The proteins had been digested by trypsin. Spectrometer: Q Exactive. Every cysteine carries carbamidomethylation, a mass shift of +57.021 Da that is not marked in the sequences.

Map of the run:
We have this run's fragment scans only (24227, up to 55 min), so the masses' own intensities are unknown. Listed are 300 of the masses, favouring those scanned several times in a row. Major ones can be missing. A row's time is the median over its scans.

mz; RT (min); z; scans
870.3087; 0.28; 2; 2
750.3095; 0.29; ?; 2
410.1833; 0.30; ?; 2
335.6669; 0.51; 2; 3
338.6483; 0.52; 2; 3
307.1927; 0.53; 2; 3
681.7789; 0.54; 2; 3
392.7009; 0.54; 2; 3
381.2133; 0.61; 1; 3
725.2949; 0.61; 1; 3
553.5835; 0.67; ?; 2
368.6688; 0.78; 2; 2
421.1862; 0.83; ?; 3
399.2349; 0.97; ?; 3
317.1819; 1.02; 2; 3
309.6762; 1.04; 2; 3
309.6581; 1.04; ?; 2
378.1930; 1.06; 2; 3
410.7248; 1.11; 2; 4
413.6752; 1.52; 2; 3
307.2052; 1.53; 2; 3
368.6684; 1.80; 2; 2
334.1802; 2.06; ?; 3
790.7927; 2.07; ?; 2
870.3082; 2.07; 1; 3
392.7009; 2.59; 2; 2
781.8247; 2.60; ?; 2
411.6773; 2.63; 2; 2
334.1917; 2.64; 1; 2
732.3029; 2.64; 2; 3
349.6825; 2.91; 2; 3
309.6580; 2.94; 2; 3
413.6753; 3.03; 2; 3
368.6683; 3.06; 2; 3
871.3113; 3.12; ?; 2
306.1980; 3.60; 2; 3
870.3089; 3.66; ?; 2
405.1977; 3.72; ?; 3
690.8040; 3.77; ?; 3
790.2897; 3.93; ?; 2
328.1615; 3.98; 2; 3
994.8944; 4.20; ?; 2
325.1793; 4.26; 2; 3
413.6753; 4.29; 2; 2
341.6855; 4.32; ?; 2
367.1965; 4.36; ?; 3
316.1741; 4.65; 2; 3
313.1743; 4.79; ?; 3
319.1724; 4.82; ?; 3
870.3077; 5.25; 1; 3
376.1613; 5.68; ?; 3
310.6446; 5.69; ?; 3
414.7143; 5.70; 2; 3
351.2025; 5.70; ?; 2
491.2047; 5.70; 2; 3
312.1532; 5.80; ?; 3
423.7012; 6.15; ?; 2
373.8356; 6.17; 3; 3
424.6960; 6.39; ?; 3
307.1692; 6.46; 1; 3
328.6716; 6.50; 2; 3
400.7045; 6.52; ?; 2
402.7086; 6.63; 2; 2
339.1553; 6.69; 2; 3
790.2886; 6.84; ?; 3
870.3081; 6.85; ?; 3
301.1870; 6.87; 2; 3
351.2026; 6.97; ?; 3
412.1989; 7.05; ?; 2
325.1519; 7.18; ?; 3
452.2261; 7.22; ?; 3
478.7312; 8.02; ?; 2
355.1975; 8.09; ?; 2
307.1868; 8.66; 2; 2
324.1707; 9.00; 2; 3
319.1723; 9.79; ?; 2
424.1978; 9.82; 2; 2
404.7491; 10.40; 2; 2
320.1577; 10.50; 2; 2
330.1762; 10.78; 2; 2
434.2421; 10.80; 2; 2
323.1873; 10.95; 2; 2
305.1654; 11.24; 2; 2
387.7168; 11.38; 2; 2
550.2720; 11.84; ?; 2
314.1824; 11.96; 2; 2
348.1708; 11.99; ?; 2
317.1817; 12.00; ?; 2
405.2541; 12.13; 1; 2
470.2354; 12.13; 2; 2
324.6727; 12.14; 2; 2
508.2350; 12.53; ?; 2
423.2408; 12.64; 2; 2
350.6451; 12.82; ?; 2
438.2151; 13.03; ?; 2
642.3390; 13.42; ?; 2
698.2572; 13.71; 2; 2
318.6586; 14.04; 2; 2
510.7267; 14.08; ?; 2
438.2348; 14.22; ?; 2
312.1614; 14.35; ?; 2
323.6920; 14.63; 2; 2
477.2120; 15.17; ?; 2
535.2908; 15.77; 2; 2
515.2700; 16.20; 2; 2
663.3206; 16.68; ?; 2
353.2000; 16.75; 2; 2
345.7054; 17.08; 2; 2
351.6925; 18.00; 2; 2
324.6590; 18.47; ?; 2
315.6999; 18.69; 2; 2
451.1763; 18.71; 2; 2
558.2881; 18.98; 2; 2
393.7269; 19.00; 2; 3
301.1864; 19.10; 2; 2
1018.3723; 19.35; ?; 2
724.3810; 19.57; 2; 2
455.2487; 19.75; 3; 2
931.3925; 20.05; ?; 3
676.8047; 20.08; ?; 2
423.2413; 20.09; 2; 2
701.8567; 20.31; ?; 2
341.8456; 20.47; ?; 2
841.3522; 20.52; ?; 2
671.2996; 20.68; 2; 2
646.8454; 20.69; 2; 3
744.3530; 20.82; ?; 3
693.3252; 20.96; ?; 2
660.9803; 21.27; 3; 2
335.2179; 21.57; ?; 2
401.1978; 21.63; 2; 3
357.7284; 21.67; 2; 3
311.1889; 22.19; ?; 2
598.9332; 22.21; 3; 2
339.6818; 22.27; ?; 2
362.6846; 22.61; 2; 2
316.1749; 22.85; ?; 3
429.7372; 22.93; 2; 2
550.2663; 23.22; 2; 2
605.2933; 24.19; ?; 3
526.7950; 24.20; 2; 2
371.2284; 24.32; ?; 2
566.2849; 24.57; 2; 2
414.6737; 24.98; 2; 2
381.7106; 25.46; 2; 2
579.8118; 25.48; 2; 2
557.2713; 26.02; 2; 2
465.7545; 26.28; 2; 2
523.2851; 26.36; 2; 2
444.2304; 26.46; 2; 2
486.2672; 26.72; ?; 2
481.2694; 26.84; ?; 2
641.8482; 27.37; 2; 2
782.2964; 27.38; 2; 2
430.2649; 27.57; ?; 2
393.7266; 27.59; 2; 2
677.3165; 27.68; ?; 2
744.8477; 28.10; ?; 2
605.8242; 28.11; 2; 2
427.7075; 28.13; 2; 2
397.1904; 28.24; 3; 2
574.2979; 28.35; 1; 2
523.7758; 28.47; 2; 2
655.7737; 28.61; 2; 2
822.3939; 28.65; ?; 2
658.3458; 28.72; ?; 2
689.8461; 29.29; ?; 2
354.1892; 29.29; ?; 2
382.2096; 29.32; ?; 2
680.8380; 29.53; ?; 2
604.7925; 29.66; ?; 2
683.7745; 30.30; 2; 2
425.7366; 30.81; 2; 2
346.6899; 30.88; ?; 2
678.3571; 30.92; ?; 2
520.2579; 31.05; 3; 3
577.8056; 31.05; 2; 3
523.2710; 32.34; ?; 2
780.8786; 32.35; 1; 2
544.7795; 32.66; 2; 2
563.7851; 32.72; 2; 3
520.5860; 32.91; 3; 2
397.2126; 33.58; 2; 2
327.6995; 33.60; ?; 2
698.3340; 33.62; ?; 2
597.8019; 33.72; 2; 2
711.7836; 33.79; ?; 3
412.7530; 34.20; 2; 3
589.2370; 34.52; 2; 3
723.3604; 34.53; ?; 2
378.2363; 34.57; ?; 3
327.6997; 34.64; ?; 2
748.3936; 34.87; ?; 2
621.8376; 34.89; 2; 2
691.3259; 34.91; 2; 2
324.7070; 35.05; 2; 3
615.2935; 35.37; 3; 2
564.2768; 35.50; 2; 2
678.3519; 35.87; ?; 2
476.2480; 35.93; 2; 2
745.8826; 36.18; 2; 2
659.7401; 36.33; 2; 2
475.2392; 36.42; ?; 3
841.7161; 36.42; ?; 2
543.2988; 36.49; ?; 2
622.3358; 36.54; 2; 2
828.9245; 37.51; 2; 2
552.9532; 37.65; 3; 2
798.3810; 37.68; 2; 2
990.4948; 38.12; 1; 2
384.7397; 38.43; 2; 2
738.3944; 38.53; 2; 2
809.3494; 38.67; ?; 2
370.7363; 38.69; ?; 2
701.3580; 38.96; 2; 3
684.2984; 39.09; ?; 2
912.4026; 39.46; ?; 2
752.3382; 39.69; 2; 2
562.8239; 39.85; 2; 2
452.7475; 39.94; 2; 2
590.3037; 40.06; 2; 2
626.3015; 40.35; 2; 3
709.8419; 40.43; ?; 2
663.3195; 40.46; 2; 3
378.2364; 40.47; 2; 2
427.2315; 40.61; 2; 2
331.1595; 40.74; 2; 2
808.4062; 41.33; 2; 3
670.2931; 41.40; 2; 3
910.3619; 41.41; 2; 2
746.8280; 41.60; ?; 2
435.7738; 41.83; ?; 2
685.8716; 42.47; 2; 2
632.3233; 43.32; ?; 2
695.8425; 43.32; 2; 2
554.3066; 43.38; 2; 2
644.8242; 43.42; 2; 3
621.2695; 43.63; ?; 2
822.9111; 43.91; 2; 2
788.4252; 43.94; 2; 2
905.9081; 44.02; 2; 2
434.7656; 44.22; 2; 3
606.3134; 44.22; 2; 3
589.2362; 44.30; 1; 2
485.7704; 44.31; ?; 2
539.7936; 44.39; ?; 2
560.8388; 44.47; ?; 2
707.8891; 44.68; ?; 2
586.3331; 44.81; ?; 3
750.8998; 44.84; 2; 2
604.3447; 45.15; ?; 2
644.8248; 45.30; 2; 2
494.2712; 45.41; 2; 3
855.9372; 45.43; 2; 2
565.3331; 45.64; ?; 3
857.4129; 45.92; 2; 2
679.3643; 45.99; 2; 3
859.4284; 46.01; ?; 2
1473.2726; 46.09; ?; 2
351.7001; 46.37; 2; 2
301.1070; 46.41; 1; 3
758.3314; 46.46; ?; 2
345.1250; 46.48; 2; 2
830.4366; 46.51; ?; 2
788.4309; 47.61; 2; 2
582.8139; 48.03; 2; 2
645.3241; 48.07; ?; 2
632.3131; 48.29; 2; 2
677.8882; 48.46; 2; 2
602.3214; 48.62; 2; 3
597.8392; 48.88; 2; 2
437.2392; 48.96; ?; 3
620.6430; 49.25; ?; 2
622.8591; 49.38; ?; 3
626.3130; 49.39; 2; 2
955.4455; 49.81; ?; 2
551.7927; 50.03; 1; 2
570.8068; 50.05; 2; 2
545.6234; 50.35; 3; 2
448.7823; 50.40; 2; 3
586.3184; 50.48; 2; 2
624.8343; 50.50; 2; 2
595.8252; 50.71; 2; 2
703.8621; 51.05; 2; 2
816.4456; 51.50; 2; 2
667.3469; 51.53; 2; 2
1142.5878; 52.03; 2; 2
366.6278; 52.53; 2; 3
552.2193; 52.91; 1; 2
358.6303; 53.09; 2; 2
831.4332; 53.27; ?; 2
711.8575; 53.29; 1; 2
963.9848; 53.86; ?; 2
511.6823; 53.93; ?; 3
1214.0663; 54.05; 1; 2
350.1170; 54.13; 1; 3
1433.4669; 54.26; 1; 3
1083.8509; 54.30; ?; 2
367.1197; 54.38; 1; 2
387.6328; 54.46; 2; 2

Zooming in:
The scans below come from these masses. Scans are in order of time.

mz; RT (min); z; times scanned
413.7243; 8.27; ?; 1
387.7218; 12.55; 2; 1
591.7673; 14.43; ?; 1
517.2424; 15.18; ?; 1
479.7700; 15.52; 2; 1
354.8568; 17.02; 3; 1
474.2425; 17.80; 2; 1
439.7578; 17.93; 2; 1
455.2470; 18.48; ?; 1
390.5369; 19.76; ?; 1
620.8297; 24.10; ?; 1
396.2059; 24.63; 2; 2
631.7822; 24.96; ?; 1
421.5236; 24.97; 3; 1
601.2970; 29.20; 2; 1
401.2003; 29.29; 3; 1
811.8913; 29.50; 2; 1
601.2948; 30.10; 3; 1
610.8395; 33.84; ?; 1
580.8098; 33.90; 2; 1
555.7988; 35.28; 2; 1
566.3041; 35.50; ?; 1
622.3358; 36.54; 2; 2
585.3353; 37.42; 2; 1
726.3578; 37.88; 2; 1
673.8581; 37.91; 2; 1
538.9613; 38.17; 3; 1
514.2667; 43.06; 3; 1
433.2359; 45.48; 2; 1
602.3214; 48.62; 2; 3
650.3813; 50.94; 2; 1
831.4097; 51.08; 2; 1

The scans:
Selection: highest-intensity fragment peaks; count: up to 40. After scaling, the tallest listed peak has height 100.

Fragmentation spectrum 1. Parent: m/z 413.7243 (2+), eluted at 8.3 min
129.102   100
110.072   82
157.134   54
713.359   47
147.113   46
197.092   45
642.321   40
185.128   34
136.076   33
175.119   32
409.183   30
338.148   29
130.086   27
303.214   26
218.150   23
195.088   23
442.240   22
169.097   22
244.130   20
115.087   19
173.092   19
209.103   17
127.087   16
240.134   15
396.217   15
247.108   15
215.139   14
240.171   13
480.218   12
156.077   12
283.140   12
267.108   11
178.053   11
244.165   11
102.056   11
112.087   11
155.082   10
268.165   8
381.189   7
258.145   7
Annotation: 147.113 = y1 +K, 442.240 = y4 +HAS, 642.321 = y6 +AE, 713.359 = y7 +A, 185.128 = b2 +LA, 129.102 = y1-H2O, 130.086 = y1-NH3, 157.134 = a2, 338.148 = AEH internal, 409.183 = AAEH internal, 102.056 = imm E, 110.072 = imm H
Proposed sequence: LAAEHASK
Estimated confidence: probable, 95%

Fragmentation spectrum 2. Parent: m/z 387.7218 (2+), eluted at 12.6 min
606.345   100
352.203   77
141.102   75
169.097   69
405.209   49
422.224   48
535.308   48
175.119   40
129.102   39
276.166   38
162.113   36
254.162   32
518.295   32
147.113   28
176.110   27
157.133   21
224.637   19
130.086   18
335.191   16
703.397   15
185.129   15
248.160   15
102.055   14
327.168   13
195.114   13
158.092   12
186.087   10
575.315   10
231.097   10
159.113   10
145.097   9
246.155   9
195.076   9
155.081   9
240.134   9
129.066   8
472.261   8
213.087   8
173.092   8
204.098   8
Annotation: 147.113 = y1 +K, 248.160 = y2 +T, 335.191 = y3 +S, 422.224 = y4 +S, 535.308 = y5 +I, 606.345 = y6 +A, 703.397 = y7 +P, 352.203 = y7++, 169.097 = b2 +AP, 240.134 = b3 +A, 129.102 = y1-H2O, 130.086 = y1-NH3, 141.102 = a2, 157.133 = AI-CO internal, 185.129 = AI internal
Proposed sequence: APAISSTK
Estimated confidence: confident, 99%

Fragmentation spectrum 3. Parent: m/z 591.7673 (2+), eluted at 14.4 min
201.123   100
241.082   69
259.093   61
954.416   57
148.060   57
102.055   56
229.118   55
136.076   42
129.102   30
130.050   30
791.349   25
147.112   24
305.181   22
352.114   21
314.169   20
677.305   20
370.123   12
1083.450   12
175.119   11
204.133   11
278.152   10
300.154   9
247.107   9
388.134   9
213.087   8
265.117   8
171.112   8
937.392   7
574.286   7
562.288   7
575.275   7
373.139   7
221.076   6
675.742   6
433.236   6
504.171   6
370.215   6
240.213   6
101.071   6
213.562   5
Annotation: 147.112 = y1 +K, 204.133 = y2 +G, 305.181 = y3 +T, 433.236 = y4 +Q, 562.288 = y5 +E, 677.305 = y6 +D, 791.349 = y7 +N, 954.416 = y8 +Y, 1083.450 = y9 +E, 229.118 = b2 +VE, 129.102 = y1-H2O, 937.392 = y8-NH3, 201.123 = a2, 101.071 = imm Q, 102.055 = imm E, 136.076 = imm Y
Proposed sequence: VEYNDEQTGK
Estimated confidence: confident, 99%

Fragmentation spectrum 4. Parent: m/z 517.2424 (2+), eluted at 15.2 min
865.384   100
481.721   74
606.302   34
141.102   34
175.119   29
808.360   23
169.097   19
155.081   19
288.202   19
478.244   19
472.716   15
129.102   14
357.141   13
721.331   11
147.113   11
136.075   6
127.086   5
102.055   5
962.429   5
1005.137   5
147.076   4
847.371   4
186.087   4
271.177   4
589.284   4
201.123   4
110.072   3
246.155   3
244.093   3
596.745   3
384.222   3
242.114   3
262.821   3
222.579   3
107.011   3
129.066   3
Annotation: 175.119 = y1 +R, 246.155 = y2 +A, 478.244 = y4 +MT, 606.302 = y5 +Q, 721.331 = y6 +D, 808.360 = y7 +S, 865.384 = y8 +G, 962.429 = y9 +P, 481.721 = y9++, 169.097 = b2 +AP, 847.371 = y8-H2O, 472.716 = y9-H2O++, 141.102 = a2, 127.086 = PG-CO internal, 155.081 = PG internal, 242.114 = PGS internal, 244.093 = DQ internal, 357.141 = PGSD internal
Proposed sequence: APGSDQMTAR
Estimated confidence: probable, 90%

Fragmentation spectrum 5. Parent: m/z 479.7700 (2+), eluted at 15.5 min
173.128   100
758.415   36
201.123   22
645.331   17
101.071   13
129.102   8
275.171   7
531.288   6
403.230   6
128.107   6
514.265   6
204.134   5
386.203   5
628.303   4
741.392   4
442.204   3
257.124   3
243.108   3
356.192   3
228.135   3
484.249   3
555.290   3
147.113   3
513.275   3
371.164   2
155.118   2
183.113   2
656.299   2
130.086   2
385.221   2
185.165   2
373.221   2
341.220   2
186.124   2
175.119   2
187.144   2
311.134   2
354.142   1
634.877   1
Annotation: 147.113 = y1 +K, 204.134 = y2 +G, 275.171 = y3 +A, 403.230 = y4 +Q, 531.288 = y5 +Q, 645.331 = y6 +N, 758.415 = y7 +L, 201.123 = b2 +TV, 129.102 = y1-H2O, 130.086 = y1-NH3, 186.124 = y2-H2O, 385.221 = y4-H2O, 386.203 = y4-NH3, 514.265 = y5-NH3, 628.303 = y6-NH3, 741.392 = y7-NH3, 183.113 = b2-H2O, 173.128 = a2, 228.135 = LN internal, 243.108 = NQ internal, 257.124 = QQ internal, 356.192 = LNQ internal, 371.164 = NQQ internal, 442.204 = NQQA internal, 484.249 = LNQQ internal, 101.071 = imm Q
Proposed sequence: TVLNQQAGK
Estimated confidence: confident, 99%

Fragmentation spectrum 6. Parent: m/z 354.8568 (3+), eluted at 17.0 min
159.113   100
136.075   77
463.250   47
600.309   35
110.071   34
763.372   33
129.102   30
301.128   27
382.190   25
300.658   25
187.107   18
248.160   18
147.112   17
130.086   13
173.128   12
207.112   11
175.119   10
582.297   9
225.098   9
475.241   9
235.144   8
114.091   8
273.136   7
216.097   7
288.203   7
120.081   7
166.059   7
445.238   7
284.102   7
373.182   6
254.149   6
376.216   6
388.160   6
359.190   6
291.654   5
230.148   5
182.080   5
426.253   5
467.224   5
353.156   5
Annotation: 147.112 = y1 +K, 248.160 = y2 +T, 376.216 = y3 +Q, 763.372 = y6 +YHS, 382.190 = y6++, 475.241 = y8++ +SV, 463.250 = b4, 600.309 = b5 +H, 300.658 = b5++, 129.102 = y1-H2O, 130.086 = y1-NH3, 230.148 = y2-H2O, 359.190 = y3-NH3, 373.182 = y6-H2O++, 445.238 = b4-H2O, 582.297 = b5-H2O, 291.654 = b5-H2O++, 173.128 = a2, 159.113 = SV-CO internal, 187.107 = SV internal, 216.097 = SQ internal, 225.098 = HS internal, 273.136 = YH-CO internal, 301.128 = YH internal, 353.156 = HSQ internal, 388.160 = YHS internal, 110.071 = imm H, 136.075 = imm Y
Proposed sequence: LSVYHSQTK
Estimated confidence: confident, 99%

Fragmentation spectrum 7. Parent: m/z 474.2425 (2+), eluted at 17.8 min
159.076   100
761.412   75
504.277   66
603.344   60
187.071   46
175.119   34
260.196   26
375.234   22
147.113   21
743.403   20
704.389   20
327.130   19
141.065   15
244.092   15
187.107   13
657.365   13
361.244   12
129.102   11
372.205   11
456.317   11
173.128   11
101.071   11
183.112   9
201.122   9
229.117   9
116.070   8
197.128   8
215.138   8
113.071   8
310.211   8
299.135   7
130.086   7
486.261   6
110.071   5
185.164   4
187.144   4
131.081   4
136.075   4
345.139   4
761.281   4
Annotation: 175.119 = y1 +R, 375.234 = y3 +TV, 504.277 = y4 +E, 603.344 = y5 +V, 704.389 = y6 +T, 761.412 = y7 +G, 187.071 = b2 +DA, 244.092 = b3 +G, 345.139 = b4 +T, 486.261 = y4-H2O, 743.403 = y7-H2O, 372.205 = y7-H2O++, 327.130 = b4-H2O, 159.076 = a2, 173.128 = TV-CO internal, 183.112 = TV-H2O internal, 201.122 = TV internal, 229.117 = VE internal
Proposed sequence: DAGTVETVR
Estimated confidence: confident, 99%

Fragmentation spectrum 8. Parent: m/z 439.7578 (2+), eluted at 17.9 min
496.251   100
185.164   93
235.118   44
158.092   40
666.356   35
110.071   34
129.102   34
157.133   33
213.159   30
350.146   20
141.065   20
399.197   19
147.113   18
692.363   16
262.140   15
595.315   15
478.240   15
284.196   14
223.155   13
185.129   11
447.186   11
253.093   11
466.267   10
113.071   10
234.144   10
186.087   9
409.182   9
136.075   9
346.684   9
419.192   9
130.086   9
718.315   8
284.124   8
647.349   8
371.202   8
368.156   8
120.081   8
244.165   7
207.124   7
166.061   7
Annotation: 147.113 = y1 +K, 262.140 = y2 +D, 399.197 = y3 +H, 496.251 = y4 +P, 595.315 = y5 +V, 666.356 = y6 +A, 213.159 = b2 +VI, 284.196 = b3 +A, 129.102 = y1-H2O, 130.086 = y1-NH3, 478.240 = y4-H2O, 185.164 = a2, 157.133 = IA-CO internal, 185.129 = IA internal, 207.124 = PH-CO internal, 235.118 = PH internal, 253.093 = HD internal, 350.146 = PHD internal, 110.071 = imm H
Proposed sequence: VIAVPHDK
Estimated confidence: confident, 99%

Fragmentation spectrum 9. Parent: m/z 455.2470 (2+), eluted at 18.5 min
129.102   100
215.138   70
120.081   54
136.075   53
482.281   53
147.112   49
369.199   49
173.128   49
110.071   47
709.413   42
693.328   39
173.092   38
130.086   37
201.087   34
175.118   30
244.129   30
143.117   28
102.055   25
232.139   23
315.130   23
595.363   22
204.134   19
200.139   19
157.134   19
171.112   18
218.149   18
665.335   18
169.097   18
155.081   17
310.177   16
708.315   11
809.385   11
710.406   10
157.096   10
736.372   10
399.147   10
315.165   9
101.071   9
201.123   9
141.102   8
Annotation: 175.118 = y1 +R, 232.139 = y2 +G, 369.199 = y3 +H, 482.281 = y4 +L, 595.363 = y5 +L, 709.413 = y6 +N, 201.087 = b2 +AE, 315.130 = b3 +N, 173.092 = a2, 102.055 = imm E, 110.071 = imm H
Proposed sequence: AENLLHGR
Estimated confidence: confident, 99%

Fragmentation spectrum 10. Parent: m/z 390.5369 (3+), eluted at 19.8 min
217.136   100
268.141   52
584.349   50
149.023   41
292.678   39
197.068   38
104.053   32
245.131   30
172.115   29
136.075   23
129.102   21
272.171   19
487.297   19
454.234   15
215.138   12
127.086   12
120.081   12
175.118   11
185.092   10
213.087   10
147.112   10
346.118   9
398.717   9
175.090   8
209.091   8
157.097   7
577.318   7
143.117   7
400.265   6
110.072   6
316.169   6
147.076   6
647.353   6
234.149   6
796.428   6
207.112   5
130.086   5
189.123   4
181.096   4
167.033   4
Annotation: 175.118 = y1 +R, 272.171 = y2 +P, 400.265 = y3 +K, 487.297 = y4 +S, 584.349 = y5 +P, 292.678 = y5++, 796.428 = y7 +PD, 398.717 = y7++, 245.131 = b2 +MI, 454.234 = y8-H2O++, 217.136 = a2, 157.097 = PS-CO internal, 185.092 = PS internal, 213.087 = PD internal, 104.053 = imm M
Proposed sequence: MIEPDPSKPR
Estimated confidence: confident, 99%

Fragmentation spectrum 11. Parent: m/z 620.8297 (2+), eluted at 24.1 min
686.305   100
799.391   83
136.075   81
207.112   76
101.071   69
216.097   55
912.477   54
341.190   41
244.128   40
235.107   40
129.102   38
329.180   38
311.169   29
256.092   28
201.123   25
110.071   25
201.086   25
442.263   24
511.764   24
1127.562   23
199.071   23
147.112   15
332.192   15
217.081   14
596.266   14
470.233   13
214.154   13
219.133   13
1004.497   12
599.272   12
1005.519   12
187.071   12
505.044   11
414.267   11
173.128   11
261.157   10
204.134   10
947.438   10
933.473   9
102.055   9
Annotation: 147.112 = y1 +K, 204.134 = y2 +G, 341.190 = y3 +H, 470.233 = y4 +E, 599.272 = y5 +E, 686.305 = y6 +S, 799.391 = y7 +I, 912.477 = y8 +L, 1127.562 = y10 +SQ, 201.123 = b2 +IS, 329.180 = b3 +Q, 442.263 = b4 +L, 129.102 = y1-H2O, 511.764 = y9-H2O++, 311.169 = b3-H2O, 173.128 = a2, 414.267 = a4, 199.071 = SE-H2O internal, 216.097 = SQ internal, 217.081 = SE internal, 101.071 = imm Q, 102.055 = imm E, 110.071 = imm H
Proposed sequence: ISQLISEEHGK
Estimated confidence: confident, 99%

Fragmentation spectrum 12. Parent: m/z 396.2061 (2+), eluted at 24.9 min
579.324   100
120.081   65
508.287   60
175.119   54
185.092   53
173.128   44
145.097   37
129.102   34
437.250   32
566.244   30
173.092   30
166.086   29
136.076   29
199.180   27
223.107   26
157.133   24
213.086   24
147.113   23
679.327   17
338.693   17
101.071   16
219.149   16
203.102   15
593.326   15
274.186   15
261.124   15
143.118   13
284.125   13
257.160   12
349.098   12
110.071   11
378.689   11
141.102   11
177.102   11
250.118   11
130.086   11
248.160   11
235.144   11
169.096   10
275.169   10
Annotation: 175.119 = y1 +R, 274.186 = y2 +V, 437.250 = y3 +Y, 508.287 = y4 +A, 579.324 = y5 +A, 338.693 = y6++ +P, 213.086 = b2 +DP, 284.125 = b3 +A, 257.160 = y2-NH3, 185.092 = a2, 141.102 = PA-CO internal, 169.096 = PA internal, 136.076 = imm Y
Proposed sequence: DPAAYVR
Estimated confidence: confident, 99%

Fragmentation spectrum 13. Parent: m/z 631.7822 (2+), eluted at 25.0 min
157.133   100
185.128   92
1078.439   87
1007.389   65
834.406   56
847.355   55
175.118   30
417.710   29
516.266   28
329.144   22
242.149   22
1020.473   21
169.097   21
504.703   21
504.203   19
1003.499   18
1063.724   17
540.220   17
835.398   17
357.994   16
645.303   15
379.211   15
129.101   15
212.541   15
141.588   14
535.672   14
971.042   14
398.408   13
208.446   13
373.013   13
Annotation: 175.118 = y1 +R, 379.211 = y3 +FG, 516.266 = y4 +H, 645.303 = y5 +E, 847.355 = y7 +SD, 1007.389 = y8 +C, 504.203 = y8++, 1078.439 = y9 +A, 185.128 = b2 +AL, 157.133 = a2, 504.703 = y8++ 13C
Proposed sequence: ALACSDEHFGR
Estimated confidence: confident, 99%

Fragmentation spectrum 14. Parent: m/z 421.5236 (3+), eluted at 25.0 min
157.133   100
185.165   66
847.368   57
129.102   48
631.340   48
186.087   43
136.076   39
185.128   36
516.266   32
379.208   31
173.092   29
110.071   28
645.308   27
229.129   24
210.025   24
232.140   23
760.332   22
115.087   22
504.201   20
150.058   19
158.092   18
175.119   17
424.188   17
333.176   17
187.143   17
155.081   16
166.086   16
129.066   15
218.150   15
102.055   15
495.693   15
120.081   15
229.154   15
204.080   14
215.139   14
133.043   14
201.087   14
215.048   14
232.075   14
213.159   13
Same neutral mass as scan 13, in a different charge state and at about the same time. The peaks in common include scan 13's b2, y1, y3, y4, y5, y7 and y8++.
Annotation: 175.119 = y1 +R, 232.140 = y2 +G, 379.208 = y3 +F, 516.266 = y4 +H, 645.308 = y5 +E, 760.332 = y6 +D, 847.368 = y7 +S, 424.188 = y7++, 504.201 = y8++ +C, 185.128 = b2 +AL, 158.092 = y1-NH3, 495.693 = y8-NH3++, 157.133 = a2, 204.080 = AC-CO internal, 232.075 = AC internal, 102.055 = imm E, 110.071 = imm H, 120.081 = imm F, 133.043 = imm C(cam)
Proposed sequence: ALACSDEHFGR
Estimated confidence: confident, 99%

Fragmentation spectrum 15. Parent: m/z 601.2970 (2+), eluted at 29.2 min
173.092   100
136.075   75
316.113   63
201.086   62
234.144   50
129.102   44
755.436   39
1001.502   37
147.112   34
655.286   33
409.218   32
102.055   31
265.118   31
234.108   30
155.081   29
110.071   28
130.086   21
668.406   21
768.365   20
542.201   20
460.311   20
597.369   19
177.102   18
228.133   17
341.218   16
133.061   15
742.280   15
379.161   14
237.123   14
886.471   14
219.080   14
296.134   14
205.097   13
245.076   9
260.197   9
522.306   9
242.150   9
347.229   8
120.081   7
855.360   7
Annotation: 147.112 = y1 +K, 234.144 = y2 +S, 347.229 = y3 +I, 460.311 = y4 +L, 597.369 = y5 +H, 668.406 = y6 +A, 755.436 = y7 +S, 886.471 = y8 +M, 1001.502 = y9 +D, 201.086 = b2 +AE, 316.113 = b3 +D, 742.280 = b7, 855.360 = b8 +L, 129.102 = y1-H2O, 130.086 = y1-NH3, 173.092 = a2, 219.080 = MS internal, 245.076 = ED internal, 296.134 = SAH internal, 409.218 = SAHL internal, 102.055 = imm E, 110.071 = imm H
Proposed sequence: AEDMSAHLISK
Estimated confidence: confident, 99%

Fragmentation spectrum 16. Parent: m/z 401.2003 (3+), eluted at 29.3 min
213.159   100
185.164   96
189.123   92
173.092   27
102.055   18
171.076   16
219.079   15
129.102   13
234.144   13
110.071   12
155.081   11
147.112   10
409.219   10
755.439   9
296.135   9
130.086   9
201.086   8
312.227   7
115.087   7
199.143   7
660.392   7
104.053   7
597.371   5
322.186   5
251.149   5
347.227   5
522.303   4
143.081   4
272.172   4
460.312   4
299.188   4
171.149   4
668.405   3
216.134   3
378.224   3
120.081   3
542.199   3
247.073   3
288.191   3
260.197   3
Same neutral mass as scan 15, at another charge and at about the same time. Recurring here: that scan's b2, y1, y2, y3, y4, y5, y6 and y7.
Annotation: 147.112 = y1 +K, 234.144 = y2 +S, 347.227 = y3 +I, 460.312 = y4 +L, 597.371 = y5 +H, 299.188 = y5++, 668.405 = y6 +A, 755.439 = y7 +S, 378.224 = y7++, 201.086 = b2 +AE, 129.102 = y1-H2O, 130.086 = y1-NH3, 216.134 = y2-H2O, 173.092 = a2, 296.135 = SAH internal, 322.186 = AHL internal, 409.219 = SAHL internal, 102.055 = imm E, 104.053 = imm M, 110.071 = imm H
Proposed sequence: AEDMSAHLISK
Estimated confidence: confident, 99%

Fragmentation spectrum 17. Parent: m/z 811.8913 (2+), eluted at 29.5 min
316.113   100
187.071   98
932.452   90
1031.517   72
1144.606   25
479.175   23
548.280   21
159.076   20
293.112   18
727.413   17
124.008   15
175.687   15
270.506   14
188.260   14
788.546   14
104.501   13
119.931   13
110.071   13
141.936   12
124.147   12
Annotation: 548.280 = y4, 932.452 = y8, 1031.517 = y9 +V, 1144.606 = y10 +I, 187.071 = b2 +GE, 316.113 = b3 +E, 479.175 = b4 +Y, 159.076 = a2, 293.112 = EY internal, 110.071 = imm H
Proposed sequence: GEEYIVGQQAHTYK
Estimated confidence: probable, 90%

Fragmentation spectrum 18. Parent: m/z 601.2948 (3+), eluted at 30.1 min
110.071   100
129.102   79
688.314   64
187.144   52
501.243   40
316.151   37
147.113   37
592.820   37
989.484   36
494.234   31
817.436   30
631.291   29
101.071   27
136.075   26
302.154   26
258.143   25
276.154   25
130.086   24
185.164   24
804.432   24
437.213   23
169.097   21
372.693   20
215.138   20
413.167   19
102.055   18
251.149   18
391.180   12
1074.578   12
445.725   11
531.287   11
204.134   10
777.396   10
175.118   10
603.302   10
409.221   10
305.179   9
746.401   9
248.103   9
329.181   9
Annotation: 147.113 = y1 +K, 276.154 = y2 +E, 391.180 = y3 +D, 688.314 = y6 +PAE, 251.149 = b2 +HL, 494.234 = b4 +NE, 631.291 = b5 +H, 316.151 = b5++, 372.693 = b6++ +L, 437.213 = b7++ +E, 501.243 = b8++ +Q, 129.102 = y1-H2O, 130.086 = y1-NH3, 258.143 = y2-H2O, 603.302 = a5, 169.097 = PA internal, 413.167 = PAED internal, 101.071 = imm Q, 102.055 = imm E, 110.071 = imm H
Proposed sequence: HLNEHLEQLPAEDEK
Estimated confidence: confident, 99%

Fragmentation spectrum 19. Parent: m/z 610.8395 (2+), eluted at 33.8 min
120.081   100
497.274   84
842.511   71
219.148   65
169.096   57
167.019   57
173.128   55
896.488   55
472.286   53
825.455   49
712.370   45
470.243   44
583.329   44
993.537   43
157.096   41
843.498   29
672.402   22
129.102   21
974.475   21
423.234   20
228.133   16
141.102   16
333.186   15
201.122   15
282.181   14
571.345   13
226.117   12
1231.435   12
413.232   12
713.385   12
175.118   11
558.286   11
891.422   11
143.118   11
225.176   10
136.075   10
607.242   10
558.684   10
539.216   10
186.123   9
Annotation: 175.118 = y1 +R, 333.186 = y3 +TG, 470.243 = y4 +H, 583.329 = y5 +L, 712.370 = y6 +E, 825.455 = y7 +I, 413.232 = y7++, 896.488 = y8 +A, 993.537 = y9 +P, 497.274 = y9++, 157.096 = b2 +VG, 228.133 = b3 +A, 129.102 = a2, 226.117 = GAP internal, 282.181 = PAI internal
Proposed sequence: VGAPAIELHTGR
Estimated confidence: confident, 99%

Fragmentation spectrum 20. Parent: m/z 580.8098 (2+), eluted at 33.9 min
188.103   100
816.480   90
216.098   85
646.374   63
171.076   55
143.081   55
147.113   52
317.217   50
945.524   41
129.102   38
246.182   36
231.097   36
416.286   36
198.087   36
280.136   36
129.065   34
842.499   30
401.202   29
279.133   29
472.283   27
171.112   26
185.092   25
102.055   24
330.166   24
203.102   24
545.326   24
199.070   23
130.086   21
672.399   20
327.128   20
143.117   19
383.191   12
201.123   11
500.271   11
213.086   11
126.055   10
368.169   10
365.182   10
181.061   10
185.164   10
Annotation: 147.113 = y1 +K, 246.182 = y2 +V, 317.217 = y3 +A, 416.286 = y4 +V, 545.326 = y5 +E, 646.374 = y6 +T, 816.480 = y8 +GL, 945.524 = y9 +E, 216.098 = b2 +NT, 129.102 = y1-H2O, 130.086 = y1-NH3, 198.087 = b2-H2O, 199.070 = b2-NH3, 327.128 = b3-H2O, 188.103 = a2, 143.117 = GL-CO internal, 171.112 = GL internal, 203.102 = TE-CO internal, 213.086 = TE-H2O internal, 231.097 = TE internal, 330.166 = TEV internal, 401.202 = TEGL internal, 102.055 = imm E
Proposed sequence: NTEGLTEVAVK
Estimated confidence: confident, 99%

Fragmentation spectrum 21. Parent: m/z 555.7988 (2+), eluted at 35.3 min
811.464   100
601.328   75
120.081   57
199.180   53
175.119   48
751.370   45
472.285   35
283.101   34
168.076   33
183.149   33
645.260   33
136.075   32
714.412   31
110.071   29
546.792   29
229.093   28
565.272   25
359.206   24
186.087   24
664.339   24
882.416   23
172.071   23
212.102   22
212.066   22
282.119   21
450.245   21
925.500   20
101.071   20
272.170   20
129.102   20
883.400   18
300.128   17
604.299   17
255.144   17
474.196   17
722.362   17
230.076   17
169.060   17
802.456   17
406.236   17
Annotation: 175.119 = y1 +R, 272.170 = y2 +P, 359.206 = y3 +S, 472.285 = y4 +L, 601.328 = y5 +E, 714.412 = y6 +I, 811.464 = y7 +P, 406.236 = y7++, 925.500 = y8 +N, 186.087 = b2 +QG, 300.128 = b3 +N, 255.144 = y2-NH3, 168.076 = b2-H2O, 169.060 = b2-NH3, 282.119 = b3-H2O, 283.101 = b3-NH3, 101.071 = a1, 546.792 = precursor-H2O++, 172.071 = GN internal, 212.102 = NP internal
Proposed sequence: QGNPIELSPR
Estimated confidence: confident, 99%

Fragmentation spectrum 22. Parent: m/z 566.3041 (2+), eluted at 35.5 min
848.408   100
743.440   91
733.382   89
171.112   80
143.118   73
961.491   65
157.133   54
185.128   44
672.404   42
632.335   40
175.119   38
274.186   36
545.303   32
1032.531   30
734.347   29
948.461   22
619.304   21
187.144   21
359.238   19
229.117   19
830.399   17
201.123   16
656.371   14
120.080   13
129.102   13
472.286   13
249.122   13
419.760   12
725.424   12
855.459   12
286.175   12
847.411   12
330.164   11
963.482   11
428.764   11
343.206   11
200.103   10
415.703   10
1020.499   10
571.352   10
Annotation: 175.119 = y1 +R, 359.238 = y3 +AL, 545.303 = y5 +GE, 632.335 = y6 +S, 733.382 = y7 +T, 848.408 = y8 +D, 961.491 = y9 +L, 1032.531 = y10 +A, 171.112 = b2 +VA, 830.399 = y8-H2O, 415.703 = y8-H2O++, 143.118 = a2, 157.133 = AL-CO internal, 185.128 = AL internal, 201.123 = LD-CO internal, 229.117 = LD internal, 330.164 = LDT internal
Proposed sequence: VALDTSGEALR
Estimated confidence: confident, 99%

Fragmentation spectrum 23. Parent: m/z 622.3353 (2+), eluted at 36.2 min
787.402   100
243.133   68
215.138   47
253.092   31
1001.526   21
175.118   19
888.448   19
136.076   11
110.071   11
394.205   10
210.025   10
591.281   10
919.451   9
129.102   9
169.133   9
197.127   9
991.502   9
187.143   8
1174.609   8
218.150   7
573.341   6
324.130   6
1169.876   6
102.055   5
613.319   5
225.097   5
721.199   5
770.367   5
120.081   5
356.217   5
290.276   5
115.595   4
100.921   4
Annotation: 175.118 = y1 +R, 591.281 = y5, 787.402 = y7 +PV, 394.205 = y7++, 888.448 = y8 +T, 1001.526 = y9 +L, 243.133 = b2 +LE, 356.217 = b3 +L, 215.138 = a2, 169.133 = PV-CO internal, 197.127 = PV internal, 102.055 = imm E
Proposed sequence: LELTPVNSTNR
Estimated confidence: confident, 99%

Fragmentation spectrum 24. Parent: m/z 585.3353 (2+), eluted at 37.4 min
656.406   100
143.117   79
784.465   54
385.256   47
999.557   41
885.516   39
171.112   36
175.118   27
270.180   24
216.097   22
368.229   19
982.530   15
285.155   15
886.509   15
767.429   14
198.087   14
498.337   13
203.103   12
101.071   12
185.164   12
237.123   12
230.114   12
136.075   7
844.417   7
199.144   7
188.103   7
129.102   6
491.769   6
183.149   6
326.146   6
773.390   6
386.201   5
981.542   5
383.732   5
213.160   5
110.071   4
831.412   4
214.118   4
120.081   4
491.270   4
Annotation: 175.118 = y1 +R, 385.256 = y3 +PL, 498.337 = y4 +L, 656.406 = y6 +AS, 784.465 = y7 +Q, 885.516 = y8 +T, 999.557 = y9 +N, 171.112 = b2 +AV, 285.155 = b3 +N, 386.201 = b4 +T, 368.229 = y3-NH3, 383.732 = y7-H2O++, 981.542 = y9-H2O, 982.530 = y9-NH3, 491.769 = y9-NH3++, 143.117 = a2, 188.103 = NT-CO internal, 198.087 = NT-H2O internal, 214.118 = VN internal, 216.097 = NT internal, 230.114 = TQ internal, 101.071 = imm Q
Proposed sequence: AVNTQASLPLR
Estimated confidence: confident, 99%

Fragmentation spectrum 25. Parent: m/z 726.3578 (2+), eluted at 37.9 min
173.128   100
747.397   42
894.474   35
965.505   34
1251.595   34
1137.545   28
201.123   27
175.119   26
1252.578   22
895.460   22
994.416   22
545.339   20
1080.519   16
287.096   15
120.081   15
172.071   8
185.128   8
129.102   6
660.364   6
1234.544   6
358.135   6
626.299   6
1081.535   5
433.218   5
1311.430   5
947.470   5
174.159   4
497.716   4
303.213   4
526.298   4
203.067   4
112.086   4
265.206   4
Annotation: 175.119 = y1 +R, 303.213 = y2 +K, 545.339 = y4 +EI, 660.364 = y5 +D, 747.397 = y6 +S, 894.474 = y7 +F, 965.505 = y8 +A, 1137.545 = y10 +GD, 1251.595 = y11 +N, 626.299 = y11++, 201.123 = b2 +SI, 173.128 = a2, 172.071 = NG internal, 203.067 = SD internal, 287.096 = NGD internal, 358.135 = NGDA internal, 112.086 = imm R-NH3, 120.081 = imm F
Proposed sequence: SINGDAFSDEIKR
Estimated confidence: confident, 99%

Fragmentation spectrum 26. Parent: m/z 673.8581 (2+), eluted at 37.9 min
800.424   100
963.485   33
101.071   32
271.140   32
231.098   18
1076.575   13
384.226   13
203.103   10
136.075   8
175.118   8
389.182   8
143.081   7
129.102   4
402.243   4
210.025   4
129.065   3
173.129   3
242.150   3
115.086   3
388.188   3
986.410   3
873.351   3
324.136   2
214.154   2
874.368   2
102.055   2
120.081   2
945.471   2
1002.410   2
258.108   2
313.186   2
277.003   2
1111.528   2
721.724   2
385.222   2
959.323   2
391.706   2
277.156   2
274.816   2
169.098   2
Annotation: 175.118 = y1 +R, 402.243 = y4 +VGA, 800.424 = y8, 963.485 = y9 +Y, 1076.575 = y10 +L, 143.081 = b2 +AA, 271.140 = b3 +Q, 384.226 = b4 +L, 945.471 = b9, 385.222 = y4-NH3, 391.706 = y8-H2O++, 115.086 = a2, 129.065 = GA internal, 169.098 = PA internal, 203.103 = TE-CO internal, 214.154 = QL-CO internal, 231.098 = TE internal, 242.150 = QL internal, 277.156 = LY internal, 313.186 = AQL internal, 101.071 = imm Q, 102.055 = imm E, 136.075 = imm Y
Proposed sequence: AAQLYPATEVGAR
Estimated confidence: confident, 99%

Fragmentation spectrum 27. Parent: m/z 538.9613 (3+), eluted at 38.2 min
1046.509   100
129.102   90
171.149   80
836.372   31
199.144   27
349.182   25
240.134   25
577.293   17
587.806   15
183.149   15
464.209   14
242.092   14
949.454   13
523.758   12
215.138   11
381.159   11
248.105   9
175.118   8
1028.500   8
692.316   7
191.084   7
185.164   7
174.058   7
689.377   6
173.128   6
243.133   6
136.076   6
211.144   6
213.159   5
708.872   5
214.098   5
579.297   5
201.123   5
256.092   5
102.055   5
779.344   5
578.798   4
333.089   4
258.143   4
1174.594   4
Annotation: 175.118 = y1 +R, 349.182 = y3 +SS, 464.209 = y4 +D, 577.293 = y5 +L, 692.316 = y6 +D, 779.344 = y7 +S, 836.372 = y8 +G, 949.454 = y9 +I, 1046.509 = y10 +P, 523.758 = y10++, 1174.594 = y11 +K, 587.806 = y11++, 708.872 = y13++ +LE, 199.144 = b2 +VV, 1028.500 = y10-H2O, 578.798 = y11-H2O++, 579.297 = y11-NH3++, 171.149 = a2, 183.149 = PI-CO internal, 185.164 = VL-CO internal, 211.144 = PI internal, 213.159 = VL internal, 215.138 = LE-CO internal, 240.134 = EK-H2O internal, 243.133 = LE internal, 258.143 = EK internal, 102.055 = imm E
Proposed sequence: VVLEKPIGSDLDSSR
Estimated confidence: confident, 99%

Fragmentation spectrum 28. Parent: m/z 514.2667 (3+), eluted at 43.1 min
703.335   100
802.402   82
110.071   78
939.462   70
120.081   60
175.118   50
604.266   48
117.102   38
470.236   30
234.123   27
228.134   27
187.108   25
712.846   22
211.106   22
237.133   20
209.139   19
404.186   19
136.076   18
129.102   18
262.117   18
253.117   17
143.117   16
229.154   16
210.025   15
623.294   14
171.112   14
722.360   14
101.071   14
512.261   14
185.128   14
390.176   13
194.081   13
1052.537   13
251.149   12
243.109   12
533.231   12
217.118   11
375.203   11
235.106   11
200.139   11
Annotation: 175.118 = y1 +R, 404.186 = y3 +ND, 533.231 = y4 +E, 604.266 = y5 +A, 703.335 = y6 +V, 802.402 = y7 +V, 939.462 = y8 +H, 470.236 = y8++, 1052.537 = y9 +I, 228.134 = b2 +VQ, 712.846 = y12-NH3++, 211.106 = b2-NH3, 722.360 = b6-NH3, 200.139 = a2, 143.117 = VA-CO internal, 171.112 = VA internal, 209.139 = HV-CO internal, 234.123 = NF-CO internal, 237.133 = HV internal, 243.109 = QN internal, 251.149 = IH internal, 262.117 = NF internal, 375.203 = NFI internal, 390.176 = QNF internal, 512.261 = NFIH internal, 101.071 = imm Q, 110.071 = imm H, 120.081 = imm F
Proposed sequence: VQNFIHVVAENDR
Estimated confidence: confident, 99%

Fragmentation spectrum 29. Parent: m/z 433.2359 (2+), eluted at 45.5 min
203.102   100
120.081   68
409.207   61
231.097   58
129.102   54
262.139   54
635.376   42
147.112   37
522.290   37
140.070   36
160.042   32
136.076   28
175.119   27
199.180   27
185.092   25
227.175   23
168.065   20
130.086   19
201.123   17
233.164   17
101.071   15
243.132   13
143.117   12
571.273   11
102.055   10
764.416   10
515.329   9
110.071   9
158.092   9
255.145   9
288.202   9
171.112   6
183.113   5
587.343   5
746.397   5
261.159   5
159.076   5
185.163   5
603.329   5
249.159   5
Annotation: 147.112 = y1 +K, 262.139 = y2 +D, 409.207 = y3 +F, 522.290 = y4 +L, 635.376 = y5 +L, 764.416 = y6 +E, 231.097 = b2 +TE, 129.102 = y1-H2O, 130.086 = y1-NH3, 203.102 = a2, 199.180 = LL-CO internal, 227.175 = LL internal, 233.164 = LF-CO internal, 243.132 = EL internal, 261.159 = LF internal, 102.055 = imm E, 120.081 = imm F
Proposed sequence: TELLFDK
Estimated confidence: possible, 50%
Close rivals: TEILFDK (possible, 50%)
Mass alone cannot separate the I and L versions.

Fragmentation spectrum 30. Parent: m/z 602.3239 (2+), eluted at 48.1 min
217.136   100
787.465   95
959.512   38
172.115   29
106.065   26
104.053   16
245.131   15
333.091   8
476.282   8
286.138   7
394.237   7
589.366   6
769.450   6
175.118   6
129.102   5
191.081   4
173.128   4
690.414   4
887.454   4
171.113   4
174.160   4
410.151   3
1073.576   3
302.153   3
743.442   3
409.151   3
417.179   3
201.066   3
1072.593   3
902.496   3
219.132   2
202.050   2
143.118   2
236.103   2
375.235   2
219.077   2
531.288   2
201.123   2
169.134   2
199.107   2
Annotation: 175.118 = y1 +R, 375.235 = y3 +IS, 476.282 = y4 +T, 589.366 = y5 +L, 690.414 = y6 +T, 787.465 = y7 +P, 394.237 = y7++, 902.496 = y8 +D, 959.512 = y9 +G, 1072.593 = y10 +I, 245.131 = b2 +MI, 302.153 = b3 +G, 417.179 = b4 +D, 769.450 = y7-H2O, 217.136 = a2, 143.118 = IG-CO internal, 171.113 = IG internal, 173.128 = IS-CO internal, 199.107 = PT internal, 201.123 = IS internal, 286.138 = IGD internal, 104.053 = imm M
Proposed sequence: MIGDPTLTISR
Estimated confidence: confident, 99%

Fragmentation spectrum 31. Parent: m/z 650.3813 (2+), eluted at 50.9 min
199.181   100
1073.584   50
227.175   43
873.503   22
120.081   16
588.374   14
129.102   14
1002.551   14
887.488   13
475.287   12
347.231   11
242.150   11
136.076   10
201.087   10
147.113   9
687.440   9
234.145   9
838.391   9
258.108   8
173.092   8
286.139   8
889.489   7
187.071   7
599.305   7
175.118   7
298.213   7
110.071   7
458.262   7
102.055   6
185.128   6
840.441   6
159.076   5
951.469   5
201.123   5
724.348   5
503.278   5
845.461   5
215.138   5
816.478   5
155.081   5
Annotation: 147.113 = y1 +K, 234.145 = y2 +S, 347.231 = y3 +L, 475.287 = y4 +Q, 588.374 = y5 +L, 687.440 = y6 +V, 816.478 = y7 +E, 873.503 = y8 +G, 1002.551 = y9 +E, 1073.584 = y10 +A, 227.175 = b2 +II, 298.213 = b3 +A, 129.102 = y1-H2O, 458.262 = y4-NH3, 199.181 = a2, 159.076 = EG-CO internal, 173.092 = AE-CO internal, 185.128 = IA internal, 187.071 = EG internal, 201.087 = AE internal, 201.123 = LS internal, 242.150 = LQ internal, 258.108 = AEG internal, 286.139 = GEV internal, 102.055 = imm E
Proposed sequence: IIAEGEVLQLSK
Estimated confidence: confident, 99%

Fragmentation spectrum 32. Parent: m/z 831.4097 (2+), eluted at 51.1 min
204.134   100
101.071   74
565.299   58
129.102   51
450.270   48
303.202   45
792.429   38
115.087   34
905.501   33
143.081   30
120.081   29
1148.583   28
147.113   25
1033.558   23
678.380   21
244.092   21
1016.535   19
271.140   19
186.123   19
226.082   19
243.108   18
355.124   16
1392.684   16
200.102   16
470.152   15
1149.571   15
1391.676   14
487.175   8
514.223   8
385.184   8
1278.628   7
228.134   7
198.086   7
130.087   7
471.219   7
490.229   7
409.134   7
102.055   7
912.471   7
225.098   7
Annotation: 147.113 = y1 +K, 204.134 = y2 +G, 303.202 = y3 +V, 450.270 = y4 +F, 565.299 = y5 +D, 678.380 = y6 +I, 792.429 = y7 +N, 905.501 = y8 +L, 1033.558 = y9 +Q, 1148.583 = y10 +D, 1391.676 = y12 +NE, 143.081 = b2 +AA, 271.140 = b3 +Q, 385.184 = b4 +N, 514.223 = b5 +E, 129.102 = y1-H2O, 130.087 = y1-NH3, 186.123 = y2-H2O, 1016.535 = y9-NH3, 115.087 = a2, 200.102 = AQ internal, 226.082 = NE-H2O internal, 228.134 = LN internal, 243.108 = QN internal, 244.092 = NE internal, 471.219 = DQLN internal, 487.175 = QNED internal, 490.229 = NIDF internal, 101.071 = imm Q, 102.055 = imm E, 120.081 = imm F, 1392.684 = y12 13C
Proposed sequence: AAQNEDQLNIDFVGK
Estimated confidence: confident, 99%

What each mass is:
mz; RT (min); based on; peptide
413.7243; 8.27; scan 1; LAAEHASK
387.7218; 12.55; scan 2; APAISSTK
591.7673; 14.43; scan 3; VEYNDEQTGK
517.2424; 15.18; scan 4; APGSDQMTAR
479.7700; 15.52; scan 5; TVLNQQAGK
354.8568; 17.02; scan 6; LSVYHSQTK
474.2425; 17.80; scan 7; DAGTVETVR
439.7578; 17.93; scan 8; VIAVPHDK
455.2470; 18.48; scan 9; AENLLHGR
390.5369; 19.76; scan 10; MIEPDPSKPR
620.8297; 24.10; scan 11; ISQLISEEHGK
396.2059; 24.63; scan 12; DPAAYVR
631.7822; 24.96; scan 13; ALACSDEHFGR
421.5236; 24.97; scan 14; ALACSDEHFGR
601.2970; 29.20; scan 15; AEDMSAHLISK
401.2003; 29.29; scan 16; AEDMSAHLISK
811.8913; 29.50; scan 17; GEEYIVGQQAHTYK
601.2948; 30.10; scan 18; HLNEHLEQLPAEDEK
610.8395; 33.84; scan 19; VGAPAIELHTGR
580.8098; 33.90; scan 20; NTEGLTEVAVK
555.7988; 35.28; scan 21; QGNPIELSPR
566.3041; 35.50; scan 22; VALDTSGEALR
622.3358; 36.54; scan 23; LELTPVNSTNR
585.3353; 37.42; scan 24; AVNTQASLPLR
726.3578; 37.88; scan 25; SINGDAFSDEIKR
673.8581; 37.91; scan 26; AAQLYPATEVGAR
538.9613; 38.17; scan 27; VVLEKPIGSDLDSSR
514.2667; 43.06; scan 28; VQNFIHVVAENDR
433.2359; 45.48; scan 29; TELLFDK (I or L uncertain)
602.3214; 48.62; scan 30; MIGDPTLTISR
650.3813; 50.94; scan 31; IIAEGEVLQLSK
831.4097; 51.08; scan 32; AAQNEDQLNIDFVGK